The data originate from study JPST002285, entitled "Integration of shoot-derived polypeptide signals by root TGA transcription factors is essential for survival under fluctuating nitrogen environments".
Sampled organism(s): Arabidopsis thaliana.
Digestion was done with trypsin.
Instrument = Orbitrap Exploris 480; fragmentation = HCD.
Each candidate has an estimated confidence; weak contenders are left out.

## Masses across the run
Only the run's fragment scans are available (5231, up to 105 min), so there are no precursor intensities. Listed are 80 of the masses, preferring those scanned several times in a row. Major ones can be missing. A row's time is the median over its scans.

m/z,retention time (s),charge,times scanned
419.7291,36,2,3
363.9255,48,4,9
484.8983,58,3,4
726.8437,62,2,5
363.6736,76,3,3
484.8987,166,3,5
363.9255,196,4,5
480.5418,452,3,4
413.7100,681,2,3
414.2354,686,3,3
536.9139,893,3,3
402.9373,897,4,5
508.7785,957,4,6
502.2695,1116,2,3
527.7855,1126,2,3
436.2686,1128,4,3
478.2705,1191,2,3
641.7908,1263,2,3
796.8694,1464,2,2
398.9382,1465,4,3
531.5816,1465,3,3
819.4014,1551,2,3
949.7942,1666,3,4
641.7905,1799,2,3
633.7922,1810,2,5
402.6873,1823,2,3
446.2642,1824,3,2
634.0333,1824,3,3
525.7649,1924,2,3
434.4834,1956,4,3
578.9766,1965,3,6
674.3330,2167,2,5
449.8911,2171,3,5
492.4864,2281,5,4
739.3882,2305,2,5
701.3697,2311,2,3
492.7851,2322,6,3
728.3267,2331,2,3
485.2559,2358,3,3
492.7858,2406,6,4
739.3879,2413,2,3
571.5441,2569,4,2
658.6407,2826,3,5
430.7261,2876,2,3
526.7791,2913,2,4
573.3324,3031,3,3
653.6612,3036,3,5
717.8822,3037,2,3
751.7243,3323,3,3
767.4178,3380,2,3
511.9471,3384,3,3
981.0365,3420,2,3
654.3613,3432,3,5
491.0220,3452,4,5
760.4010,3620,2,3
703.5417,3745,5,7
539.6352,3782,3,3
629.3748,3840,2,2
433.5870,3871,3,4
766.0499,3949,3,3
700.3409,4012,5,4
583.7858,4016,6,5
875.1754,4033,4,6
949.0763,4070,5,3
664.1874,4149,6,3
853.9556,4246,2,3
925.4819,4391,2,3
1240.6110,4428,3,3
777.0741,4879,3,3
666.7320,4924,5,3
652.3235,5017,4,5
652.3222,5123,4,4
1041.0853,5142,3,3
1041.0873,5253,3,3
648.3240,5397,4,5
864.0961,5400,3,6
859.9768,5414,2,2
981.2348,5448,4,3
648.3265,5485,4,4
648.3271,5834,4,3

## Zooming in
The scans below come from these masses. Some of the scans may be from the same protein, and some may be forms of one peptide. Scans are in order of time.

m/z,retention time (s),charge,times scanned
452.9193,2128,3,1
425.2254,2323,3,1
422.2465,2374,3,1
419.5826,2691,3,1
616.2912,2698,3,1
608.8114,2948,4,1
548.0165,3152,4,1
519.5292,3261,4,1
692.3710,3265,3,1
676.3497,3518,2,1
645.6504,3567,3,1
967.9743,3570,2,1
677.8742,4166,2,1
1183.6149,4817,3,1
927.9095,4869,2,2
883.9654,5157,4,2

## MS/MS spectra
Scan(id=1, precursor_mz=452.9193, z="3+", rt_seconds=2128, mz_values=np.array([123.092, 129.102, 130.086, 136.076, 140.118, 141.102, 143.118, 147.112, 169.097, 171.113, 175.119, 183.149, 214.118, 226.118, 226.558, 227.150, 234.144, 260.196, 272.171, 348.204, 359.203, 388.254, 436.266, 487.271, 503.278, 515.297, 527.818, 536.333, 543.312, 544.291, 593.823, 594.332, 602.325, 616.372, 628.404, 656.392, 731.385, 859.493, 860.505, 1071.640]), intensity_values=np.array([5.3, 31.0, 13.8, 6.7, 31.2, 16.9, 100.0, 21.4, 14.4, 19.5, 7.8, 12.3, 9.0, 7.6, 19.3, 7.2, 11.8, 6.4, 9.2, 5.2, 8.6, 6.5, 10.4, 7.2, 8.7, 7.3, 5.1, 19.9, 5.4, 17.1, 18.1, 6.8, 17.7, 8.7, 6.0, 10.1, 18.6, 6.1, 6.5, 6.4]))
Putative peptide: GLVNNKDLDQLK (very high)
Peaks accounted for: y(1)-H2O at 129.102; y(1)-NH3 at 130.086; a(2) at 143.118; y(1) at 147.112; b(2) at 171.113; internal VN at 214.118; y(2) at 260.196; y(3) at 388.254; y(8)²⁺ at 487.271; y(4) at 503.278; y(9)²⁺ at 544.291; y(10)²⁺ at 593.823; y(5) at 616.372; y(6) at 731.385; y(7) at 859.493

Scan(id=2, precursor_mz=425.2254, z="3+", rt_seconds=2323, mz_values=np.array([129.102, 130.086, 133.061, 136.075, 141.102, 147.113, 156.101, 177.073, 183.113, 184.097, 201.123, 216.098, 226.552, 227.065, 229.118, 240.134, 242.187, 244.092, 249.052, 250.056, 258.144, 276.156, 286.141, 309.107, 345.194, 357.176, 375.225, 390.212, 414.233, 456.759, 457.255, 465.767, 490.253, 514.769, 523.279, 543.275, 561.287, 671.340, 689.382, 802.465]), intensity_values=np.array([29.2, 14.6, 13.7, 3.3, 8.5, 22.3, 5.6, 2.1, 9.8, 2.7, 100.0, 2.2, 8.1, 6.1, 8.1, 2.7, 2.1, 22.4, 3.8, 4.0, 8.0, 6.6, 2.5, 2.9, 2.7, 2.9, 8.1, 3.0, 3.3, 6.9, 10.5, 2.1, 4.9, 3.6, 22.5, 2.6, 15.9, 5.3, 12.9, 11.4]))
Putative peptide: DLDQLKADVEK (very high)
Peaks accounted for: y(1)-H2O at 129.102; y(1)-NH3 at 130.086; y(1) at 147.113; a(2) at 201.123; internal DQ-CO at 216.098; b(2) at 229.118; internal LK at 242.187; internal DQ at 244.092; y(2)-H2O at 258.144; y(2) at 276.156; internal ADV at 286.141; y(6)²⁺ at 345.194; internal LDQ at 357.176; y(3) at 375.225; internal KADV at 414.233; y(8)-H2O²⁺ at 456.759; y(8)-NH3²⁺ at 457.255; y(8)²⁺ at 465.767; y(4) at 490.253; y(9)-NH3²⁺ at 514.769; y(9)²⁺ at 523.279; y(5)-H2O at 543.275; y(5) at 561.287; y(6) at 689.382; y(7) at 802.465

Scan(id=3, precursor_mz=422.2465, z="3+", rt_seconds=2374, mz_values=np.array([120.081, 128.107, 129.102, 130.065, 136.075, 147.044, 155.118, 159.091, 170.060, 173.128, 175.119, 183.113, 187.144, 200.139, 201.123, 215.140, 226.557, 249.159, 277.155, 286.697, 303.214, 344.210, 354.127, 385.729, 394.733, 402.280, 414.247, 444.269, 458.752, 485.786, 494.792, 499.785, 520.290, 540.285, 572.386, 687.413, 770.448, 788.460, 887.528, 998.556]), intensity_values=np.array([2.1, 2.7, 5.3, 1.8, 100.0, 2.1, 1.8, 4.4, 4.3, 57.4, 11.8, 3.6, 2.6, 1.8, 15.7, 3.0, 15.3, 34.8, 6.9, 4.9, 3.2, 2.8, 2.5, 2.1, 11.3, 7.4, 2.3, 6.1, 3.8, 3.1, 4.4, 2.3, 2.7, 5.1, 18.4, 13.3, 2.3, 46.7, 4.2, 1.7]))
Putative peptide: YLTVTDGLVKR (very high)
Peaks accounted for: Imm-Y at 136.075; internal TV-CO at 173.128; y(1) at 175.119; internal TV-H2O at 183.113; internal LT-CO at 187.144; internal TV at 201.123; internal LT at 215.140; a(2) at 249.159; b(2) at 277.155; y(5)²⁺ at 286.697; y(2) at 303.214; y(6)²⁺ at 344.210; y(7)-H2O²⁺ at 385.729; y(7)²⁺ at 394.733; y(3) at 402.280; y(8)²⁺ at 444.269; y(9)-H2O²⁺ at 485.786; y(9)²⁺ at 494.792; y(5) at 572.386; y(6) at 687.413; y(7)-H2O at 770.448; y(7) at 788.460; y(8) at 887.528

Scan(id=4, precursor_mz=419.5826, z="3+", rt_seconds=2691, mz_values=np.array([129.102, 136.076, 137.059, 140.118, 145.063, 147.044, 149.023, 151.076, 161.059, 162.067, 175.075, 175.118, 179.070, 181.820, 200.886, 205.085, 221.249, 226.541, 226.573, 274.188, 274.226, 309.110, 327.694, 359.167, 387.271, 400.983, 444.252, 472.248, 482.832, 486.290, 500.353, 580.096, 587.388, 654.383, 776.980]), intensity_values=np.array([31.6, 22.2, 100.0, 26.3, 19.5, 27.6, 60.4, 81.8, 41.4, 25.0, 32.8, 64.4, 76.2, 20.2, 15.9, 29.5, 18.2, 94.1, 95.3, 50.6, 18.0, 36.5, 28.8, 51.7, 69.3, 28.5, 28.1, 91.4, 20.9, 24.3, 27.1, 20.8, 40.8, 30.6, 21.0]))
Putative peptide: SRDLPTSLLVR (very high)
Peaks accounted for: y(1) at 175.118; y(2) at 274.188; b(3) at 359.167; y(3) at 387.271; a(4) at 444.252; b(4) at 472.248; y(4) at 500.353; y(5) at 587.388

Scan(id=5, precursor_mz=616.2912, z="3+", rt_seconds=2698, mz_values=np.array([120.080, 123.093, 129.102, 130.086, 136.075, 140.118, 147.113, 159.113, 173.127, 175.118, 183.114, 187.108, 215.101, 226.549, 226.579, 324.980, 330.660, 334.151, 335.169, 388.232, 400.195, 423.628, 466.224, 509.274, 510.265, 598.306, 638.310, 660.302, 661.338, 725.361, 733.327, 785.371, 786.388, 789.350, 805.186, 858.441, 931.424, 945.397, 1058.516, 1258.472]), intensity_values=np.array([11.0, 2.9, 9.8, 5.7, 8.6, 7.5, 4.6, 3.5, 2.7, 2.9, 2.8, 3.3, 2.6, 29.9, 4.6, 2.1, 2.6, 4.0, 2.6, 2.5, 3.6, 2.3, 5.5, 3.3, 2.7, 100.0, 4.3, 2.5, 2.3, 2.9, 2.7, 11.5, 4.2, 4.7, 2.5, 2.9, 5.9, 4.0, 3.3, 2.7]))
Putative peptide: GRGEPYESSVFEAAGYK (high)
Peaks accounted for: Imm-F at 120.080; y(1)-H2O at 129.102; y(1)-NH3 at 130.086; Imm-Y at 136.075; y(1) at 147.113; b(6)²⁺ at 330.660; b(4) at 400.195; y(5) at 509.274; y(6) at 638.310; b(6) at 660.302; y(7) at 785.371; b(7) at 789.350; b(9)-H2O at 945.397; y(10) at 1058.516

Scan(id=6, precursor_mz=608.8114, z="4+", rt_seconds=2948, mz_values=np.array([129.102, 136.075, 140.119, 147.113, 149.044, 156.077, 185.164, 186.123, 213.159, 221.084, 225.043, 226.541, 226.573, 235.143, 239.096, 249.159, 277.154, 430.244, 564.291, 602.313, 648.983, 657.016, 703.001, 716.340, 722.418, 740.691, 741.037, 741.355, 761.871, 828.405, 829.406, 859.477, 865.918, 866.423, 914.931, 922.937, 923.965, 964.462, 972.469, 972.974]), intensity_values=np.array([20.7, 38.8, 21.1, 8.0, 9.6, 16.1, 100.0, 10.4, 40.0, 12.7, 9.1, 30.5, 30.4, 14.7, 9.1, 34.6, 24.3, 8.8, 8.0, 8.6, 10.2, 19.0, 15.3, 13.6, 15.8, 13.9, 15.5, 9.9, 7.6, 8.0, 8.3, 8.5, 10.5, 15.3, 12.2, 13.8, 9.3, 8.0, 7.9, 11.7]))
Putative peptide: LVLYVNGNKNDGGNDHISLYAR (high)
Peaks accounted for: Imm-Y at 136.075; a(2) at 185.164; b(2) at 213.159; internal LY-CO at 249.159; internal LY at 277.154; y(7)²⁺ at 430.244; y(10)-H2O²⁺ at 564.291; y(19)³⁺ at 703.001; y(13)²⁺ at 716.340; y(6) at 722.418; y(20)³⁺ at 740.691; y(15)-H2O²⁺ at 828.405; y(7) at 859.477; y(16)²⁺ at 865.918; y(16)²⁺ 13C at 866.423; y(17)²⁺ at 922.937; y(18)²⁺ at 972.469; y(18)²⁺ 13C at 972.974

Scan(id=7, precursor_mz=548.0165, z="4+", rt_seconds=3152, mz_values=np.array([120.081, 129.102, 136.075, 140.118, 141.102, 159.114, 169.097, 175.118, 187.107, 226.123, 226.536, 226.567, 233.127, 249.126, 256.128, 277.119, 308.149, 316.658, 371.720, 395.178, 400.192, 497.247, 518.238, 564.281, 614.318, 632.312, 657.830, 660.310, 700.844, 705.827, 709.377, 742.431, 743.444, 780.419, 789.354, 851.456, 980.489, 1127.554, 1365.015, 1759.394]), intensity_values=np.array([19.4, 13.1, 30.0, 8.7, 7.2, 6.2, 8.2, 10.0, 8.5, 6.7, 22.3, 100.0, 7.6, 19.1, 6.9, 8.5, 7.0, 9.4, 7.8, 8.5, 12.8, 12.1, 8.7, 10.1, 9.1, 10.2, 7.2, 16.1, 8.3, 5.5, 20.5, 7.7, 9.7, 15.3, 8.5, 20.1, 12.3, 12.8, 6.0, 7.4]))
Compared with scan 5, the neutral mass is about 342.19 Da heavier. The peaks in common include scan 5's b(4), b(6) and b(7). Moved by the same mass: that scan's y(5) to 851.456 (y(7) here), y(6) to 980.489 (y(8) here), y(7) to 1127.554 (y(9) here).
Putative peptide: GRGEPYESSVFEAAGYKWR (very high)
Peaks accounted for: Imm-F at 120.081; Imm-Y at 136.075; internal SV-CO at 159.114; internal SV-H2O at 169.097; y(1) at 175.118; internal SV at 187.107; b(5)²⁺ at 249.126; internal FE at 277.119; b(7)²⁺ at 395.178; b(4) at 400.192; b(5) at 497.247; y(9)²⁺ at 564.281; a(6) at 632.312; b(6) at 660.310; y(12)²⁺ at 700.844; y(5) at 709.377; y(6) at 780.419; b(7) at 789.354; y(7) at 851.456; y(8) at 980.489; y(9) at 1127.554

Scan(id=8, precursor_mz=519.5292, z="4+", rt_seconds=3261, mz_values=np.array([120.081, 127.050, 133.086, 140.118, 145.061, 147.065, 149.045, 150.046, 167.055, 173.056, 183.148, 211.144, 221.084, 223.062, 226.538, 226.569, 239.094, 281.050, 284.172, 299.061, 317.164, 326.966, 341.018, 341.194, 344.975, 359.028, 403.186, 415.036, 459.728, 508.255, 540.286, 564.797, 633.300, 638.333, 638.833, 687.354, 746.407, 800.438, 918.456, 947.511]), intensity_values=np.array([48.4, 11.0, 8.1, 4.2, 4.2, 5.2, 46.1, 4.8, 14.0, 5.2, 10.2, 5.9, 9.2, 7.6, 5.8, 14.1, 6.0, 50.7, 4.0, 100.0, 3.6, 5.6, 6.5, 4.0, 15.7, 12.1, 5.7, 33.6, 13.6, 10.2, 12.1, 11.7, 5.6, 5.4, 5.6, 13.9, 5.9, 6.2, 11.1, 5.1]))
Putative peptide: GDGGGRPHALPIFLFAQGHK (very high)
Peaks accounted for: Imm-F at 120.081; a(2) at 145.061; b(2) at 173.056; y(2) at 284.172; y(3) at 341.194; b(9)²⁺ at 403.186; b(10)²⁺ at 459.728; b(11)²⁺ at 508.255; y(5) at 540.286; b(12)²⁺ at 564.797; b(13)²⁺ at 638.333; b(13)²⁺ 13C at 638.833; y(6) at 687.354; y(7) at 800.438; b(10) at 918.456; y(8) at 947.511

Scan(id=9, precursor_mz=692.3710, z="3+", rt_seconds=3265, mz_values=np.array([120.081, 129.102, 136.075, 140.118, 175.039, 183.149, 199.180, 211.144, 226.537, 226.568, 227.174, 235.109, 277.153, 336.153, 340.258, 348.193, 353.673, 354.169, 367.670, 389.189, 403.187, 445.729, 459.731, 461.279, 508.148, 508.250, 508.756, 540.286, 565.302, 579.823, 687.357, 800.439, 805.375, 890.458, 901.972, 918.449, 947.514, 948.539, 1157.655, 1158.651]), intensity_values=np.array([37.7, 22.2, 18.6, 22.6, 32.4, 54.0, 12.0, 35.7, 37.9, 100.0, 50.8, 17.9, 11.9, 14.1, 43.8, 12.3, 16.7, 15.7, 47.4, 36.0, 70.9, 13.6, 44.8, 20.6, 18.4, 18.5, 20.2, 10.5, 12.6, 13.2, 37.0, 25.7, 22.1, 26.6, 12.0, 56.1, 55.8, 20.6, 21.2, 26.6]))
The same neutral mass as scan 8, in a different charge state and at about the same time. Recurring here: scan 8's b(9)²⁺, b(10), b(10)²⁺, b(11)²⁺, y(5), y(6), y(7) and y(8).
Putative peptide: GDGGGRPHALPIFLFAQGHK (high)
Peaks accounted for: Imm-F at 120.081; y(1)-H2O at 129.102; b(8)²⁺ at 367.670; b(9)²⁺ at 403.187; b(10)²⁺ at 459.731; b(11)²⁺ at 508.250; b(11)²⁺ 13C at 508.756; y(5) at 540.286; y(6) at 687.357; y(7) at 800.439; b(9) at 805.375; a(10) at 890.458; b(10) at 918.449; y(8) at 947.514; y(10) at 1157.655; y(10) 13C at 1158.651

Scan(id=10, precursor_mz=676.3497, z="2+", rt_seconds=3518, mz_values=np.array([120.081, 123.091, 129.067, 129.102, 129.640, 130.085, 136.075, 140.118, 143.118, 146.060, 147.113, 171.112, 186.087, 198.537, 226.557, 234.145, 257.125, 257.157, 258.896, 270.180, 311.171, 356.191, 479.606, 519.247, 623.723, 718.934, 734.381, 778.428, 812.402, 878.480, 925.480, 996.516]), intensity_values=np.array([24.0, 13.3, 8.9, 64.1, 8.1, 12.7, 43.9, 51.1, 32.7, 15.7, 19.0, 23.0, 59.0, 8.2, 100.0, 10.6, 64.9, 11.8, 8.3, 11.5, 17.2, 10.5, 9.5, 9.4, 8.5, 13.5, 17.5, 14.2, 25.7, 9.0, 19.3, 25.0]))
Putative peptide: ANAVALGNYLMSK (high)
Peaks accounted for: y(1)-H2O at 129.102; y(1)-NH3 at 130.085; Imm-Y at 136.075; y(1) at 147.113; b(2) at 186.087; y(2) at 234.145; b(3) at 257.125; b(4) at 356.191; y(7) at 812.402; y(8) at 925.480; y(9) at 996.516

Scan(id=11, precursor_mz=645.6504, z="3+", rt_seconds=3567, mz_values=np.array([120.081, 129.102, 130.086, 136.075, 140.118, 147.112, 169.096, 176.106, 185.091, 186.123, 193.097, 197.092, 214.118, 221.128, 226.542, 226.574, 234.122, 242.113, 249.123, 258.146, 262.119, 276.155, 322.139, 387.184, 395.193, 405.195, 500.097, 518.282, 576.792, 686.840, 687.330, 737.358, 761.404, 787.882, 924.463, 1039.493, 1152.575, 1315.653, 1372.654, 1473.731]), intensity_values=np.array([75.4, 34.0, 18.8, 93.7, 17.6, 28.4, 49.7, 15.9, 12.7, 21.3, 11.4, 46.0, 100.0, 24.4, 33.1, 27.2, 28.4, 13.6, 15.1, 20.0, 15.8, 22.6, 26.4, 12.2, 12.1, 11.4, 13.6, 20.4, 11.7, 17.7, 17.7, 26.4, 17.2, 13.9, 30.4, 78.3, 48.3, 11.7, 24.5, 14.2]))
Putative peptide: VNFTTGYIDYDKLEEK (very high)
Peaks accounted for: Imm-F at 120.081; y(1)-H2O at 129.102; y(1)-NH3 at 130.086; Imm-Y at 136.075; y(1) at 147.112; a(2) at 186.123; b(2)-NH3 at 197.092; b(2) at 214.118; internal FT-CO at 221.128; internal NF-CO at 234.122; internal FT at 249.123; y(2)-H2O at 258.146; internal NF at 262.119; y(2) at 276.155; internal TGY at 322.139; y(3)-H2O at 387.184; y(3) at 405.195; y(4) at 518.282; y(9)²⁺ at 576.792; y(11)²⁺ at 686.840; y(12)²⁺ at 737.358; y(6) at 761.404; y(13)²⁺ at 787.882; y(7) at 924.463; y(8) at 1039.493; y(9) at 1152.575; y(11) at 1372.654

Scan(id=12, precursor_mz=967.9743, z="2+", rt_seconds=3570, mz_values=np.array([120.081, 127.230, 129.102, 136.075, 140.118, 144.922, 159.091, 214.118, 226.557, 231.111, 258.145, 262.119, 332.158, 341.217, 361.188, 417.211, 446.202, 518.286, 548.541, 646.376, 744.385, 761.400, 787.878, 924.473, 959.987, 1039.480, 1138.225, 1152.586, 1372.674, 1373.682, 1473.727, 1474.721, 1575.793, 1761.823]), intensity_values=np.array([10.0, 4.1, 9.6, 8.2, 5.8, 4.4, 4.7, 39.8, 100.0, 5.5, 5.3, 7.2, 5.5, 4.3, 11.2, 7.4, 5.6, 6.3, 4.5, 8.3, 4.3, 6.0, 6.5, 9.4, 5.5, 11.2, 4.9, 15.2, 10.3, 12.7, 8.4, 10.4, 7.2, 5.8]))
Same neutral mass as scan 11, in a different charge state and at about the same time. The peaks in common include that scan's b(2), y(4), y(6), y(7), y(8), y(9), y(11) and y(13)²⁺.
Putative peptide: VNFTTGYIDYDKLEEK (very high)
Peaks accounted for: Imm-F at 120.081; y(1)-H2O at 129.102; Imm-Y at 136.075; b(2) at 214.118; y(2)-H2O at 258.145; internal NF at 262.119; b(3) at 361.188; y(4) at 518.286; y(5) at 646.376; y(6)-NH3 at 744.385; y(6) at 761.400; y(13)²⁺ at 787.878; y(7) at 924.473; y(8) at 1039.480; y(9) at 1152.586; y(11) at 1372.674; y(11) 13C at 1373.682; y(12) at 1473.727; y(12) 13C at 1474.721

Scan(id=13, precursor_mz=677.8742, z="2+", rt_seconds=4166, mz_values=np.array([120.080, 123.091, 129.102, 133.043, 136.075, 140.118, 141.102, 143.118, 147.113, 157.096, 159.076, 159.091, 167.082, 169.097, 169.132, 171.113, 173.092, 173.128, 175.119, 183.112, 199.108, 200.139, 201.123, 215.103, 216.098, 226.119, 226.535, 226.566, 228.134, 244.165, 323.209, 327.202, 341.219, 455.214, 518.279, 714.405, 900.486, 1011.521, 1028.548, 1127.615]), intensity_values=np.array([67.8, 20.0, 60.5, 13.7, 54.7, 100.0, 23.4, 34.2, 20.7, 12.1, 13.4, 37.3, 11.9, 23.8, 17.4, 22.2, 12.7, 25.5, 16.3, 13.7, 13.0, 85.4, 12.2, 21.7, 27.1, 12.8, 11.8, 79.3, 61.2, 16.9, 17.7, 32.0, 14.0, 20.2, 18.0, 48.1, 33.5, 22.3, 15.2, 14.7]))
Putative peptide: NLVQWPVEEIK (very high)
Peaks accounted for: y(1)-H2O at 129.102; y(1) at 147.113; Imm-W at 159.091; a(2) at 200.139; b(2) at 228.134; b(3) at 327.202; internal LVQ at 341.219; internal PVEE at 455.214; y(4) at 518.279; y(6) at 714.405; y(7) at 900.486; y(8)-NH3 at 1011.521; y(8) at 1028.548; y(9) at 1127.615

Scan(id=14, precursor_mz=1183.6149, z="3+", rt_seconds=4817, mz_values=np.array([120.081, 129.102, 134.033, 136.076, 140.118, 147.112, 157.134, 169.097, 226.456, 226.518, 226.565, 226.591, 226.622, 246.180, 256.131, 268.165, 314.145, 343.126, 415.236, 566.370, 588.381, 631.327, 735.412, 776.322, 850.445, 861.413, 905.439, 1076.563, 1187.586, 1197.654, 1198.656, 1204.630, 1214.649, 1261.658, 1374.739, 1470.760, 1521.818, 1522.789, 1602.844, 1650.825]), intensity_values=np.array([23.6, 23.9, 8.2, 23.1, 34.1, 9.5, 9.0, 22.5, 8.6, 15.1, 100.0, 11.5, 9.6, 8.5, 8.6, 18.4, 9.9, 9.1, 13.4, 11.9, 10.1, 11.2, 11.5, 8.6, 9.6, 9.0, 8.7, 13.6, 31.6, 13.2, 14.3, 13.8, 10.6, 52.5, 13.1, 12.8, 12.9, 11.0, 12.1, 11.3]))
Putative peptide: ALVQM[+15.9949]GC[+57.0215]KPSVPAVFIGQQFIGGANQVM[+15.9949]TLQVK (high)
Peaks accounted for: Imm-F at 120.081; y(1)-H2O at 129.102; y(1) at 147.112; a(2) at 157.134; y(2) at 246.180; internal VPA at 268.165; internal GQQ at 314.145; y(5) at 588.381; y(12)²⁺ at 631.327; y(6) at 735.412; y(9) at 1076.563; b(11) at 1187.586; y(12)-CH4SO at 1197.654; y(12)-CH4SO 13C at 1198.656; y(11) at 1204.630; y(12) at 1261.658; y(13) at 1374.739; y(14) at 1521.818; b(29)-H2O²⁺ at 1522.789

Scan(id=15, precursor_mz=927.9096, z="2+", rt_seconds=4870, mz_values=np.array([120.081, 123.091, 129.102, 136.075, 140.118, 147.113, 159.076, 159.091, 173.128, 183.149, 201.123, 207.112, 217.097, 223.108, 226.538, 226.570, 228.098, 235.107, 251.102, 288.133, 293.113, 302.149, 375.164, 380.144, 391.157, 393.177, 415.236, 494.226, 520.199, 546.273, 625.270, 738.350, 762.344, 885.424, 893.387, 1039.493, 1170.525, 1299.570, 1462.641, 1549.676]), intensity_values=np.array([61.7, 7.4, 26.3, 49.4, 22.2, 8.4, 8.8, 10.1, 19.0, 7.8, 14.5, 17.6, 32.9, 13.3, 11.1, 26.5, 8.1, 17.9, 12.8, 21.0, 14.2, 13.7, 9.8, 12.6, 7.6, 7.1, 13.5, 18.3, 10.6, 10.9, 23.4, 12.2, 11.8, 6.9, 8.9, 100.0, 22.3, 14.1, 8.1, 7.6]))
Putative peptide: FSASYEMPGFLMSEMK (very high)
Peaks accounted for: Imm-F at 120.081; y(1)-H2O at 129.102; Imm-Y at 136.075; y(1) at 147.113; internal SA at 159.076; a(2) at 207.112; b(2)-H2O at 217.097; internal SY-CO at 223.108; b(2) at 235.107; internal SY at 251.102; b(3)-H2O at 288.133; internal YE at 293.113; internal PGF at 302.149; b(4)-H2O at 375.164; internal SYE at 380.144; b(4) at 393.177; internal PGFL at 415.236; y(4) at 494.226; internal PGFLM at 546.273; y(5) at 625.270; y(6) at 738.350; y(7) at 885.424; y(9) at 1039.493; y(10) at 1170.525; y(11) at 1299.570; y(12) at 1462.641; y(13) at 1549.676

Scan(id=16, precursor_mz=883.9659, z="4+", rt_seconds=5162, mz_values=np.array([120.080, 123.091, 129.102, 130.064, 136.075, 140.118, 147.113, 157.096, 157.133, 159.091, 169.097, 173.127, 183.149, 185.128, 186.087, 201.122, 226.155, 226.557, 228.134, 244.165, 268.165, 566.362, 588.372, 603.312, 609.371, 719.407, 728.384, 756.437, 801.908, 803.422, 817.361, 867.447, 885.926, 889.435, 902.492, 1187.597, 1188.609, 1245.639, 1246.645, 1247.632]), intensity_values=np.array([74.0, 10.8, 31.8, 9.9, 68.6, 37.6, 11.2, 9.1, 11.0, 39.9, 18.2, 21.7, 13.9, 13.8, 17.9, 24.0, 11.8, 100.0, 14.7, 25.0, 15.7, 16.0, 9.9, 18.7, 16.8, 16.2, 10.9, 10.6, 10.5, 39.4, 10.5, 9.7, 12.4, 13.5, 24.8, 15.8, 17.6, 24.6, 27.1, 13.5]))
Against scan 14, the neutral mass is about 15.99 Da lighter. Shared peaks include scan 14's b(11), y(1) and y(5). Moved by the same mass: scan 14's y(6) to 719.407.
Putative peptide: ALVQM[+15.9949]GC[+57.0215]KPSVPAVFIGQQFIGGANQVMTLQVK (low)
Peaks accounted for: Imm-F at 120.080; y(1)-H2O at 129.102; y(1) at 147.113; a(2) at 157.133; b(2) at 185.128; internal GGA at 186.087; internal IGG at 228.134; y(4)²⁺ at 244.165; internal VPA at 268.165; y(5) at 588.372; y(6) at 719.407; b(11) at 1187.597; b(11) 13C at 1188.609

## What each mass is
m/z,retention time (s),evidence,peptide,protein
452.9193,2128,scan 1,GLVNNKDLDQLK,SHM4
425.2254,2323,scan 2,DLDQLKADVEK,SHM4
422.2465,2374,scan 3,YLTVTDGLVKR,TRAF-like family protein (A0A1P8BA53)
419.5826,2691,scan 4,SRDLPTSLLVR,SCL33
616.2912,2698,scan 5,GRGEPYESSVFEAAGYK,TRAF-like family protein (A0A1P8BA53)
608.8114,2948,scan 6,LVLYVNGNKNDGGNDHISLYAR,TRAF-like family protein (A0A1P8BA53)
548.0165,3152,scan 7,GRGEPYESSVFEAAGYKWR,TRAF-like family protein (A0A1P8BA53)
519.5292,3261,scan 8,GDGGGRPHALPIFLFAQGHK,TRAF-like family protein (A0A1P8BA53)
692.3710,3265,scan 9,GDGGGRPHALPIFLFAQGHK,TRAF-like family protein (A0A1P8BA53)
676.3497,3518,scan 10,ANAVALGNYLMSK,SHM4
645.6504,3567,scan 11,VNFTTGYIDYDKLEEK,SHM4
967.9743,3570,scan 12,VNFTTGYIDYDKLEEK,SHM4
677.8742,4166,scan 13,NLVQWPVEEIK,BFRUCT3 (or a close relative)
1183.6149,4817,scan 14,ALVQM[+15.9949]GC[+57.0215]KPSVPAVFIGQQFIGGANQVM[+15.9949]TLQVK,GRXS6
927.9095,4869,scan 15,FSASYEMPGFLMSEMK,SHM4
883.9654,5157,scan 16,ALVQM[+15.9949]GC[+57.0215]KPSVPAVFIGQQFIGGANQVMTLQVK (uncertain),"GRXS6, if the peptide is right"

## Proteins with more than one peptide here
- Scans 1, 2, 10, 11, 12 and 15: 5 peptides of Serine hydroxymethyltransferase 4 (SHM4, O23254). These scans cover residues 161-176, 320-332 and 436-468 of its 471 residues.
- Scans 3, 5, 6, 7, 8 and 9: 5 peptides of TRAF-like family protein (At5g26280, A0A1P8BA53). These scans cover residues 93-133, 162-172 and 268-287 of its 369 residues.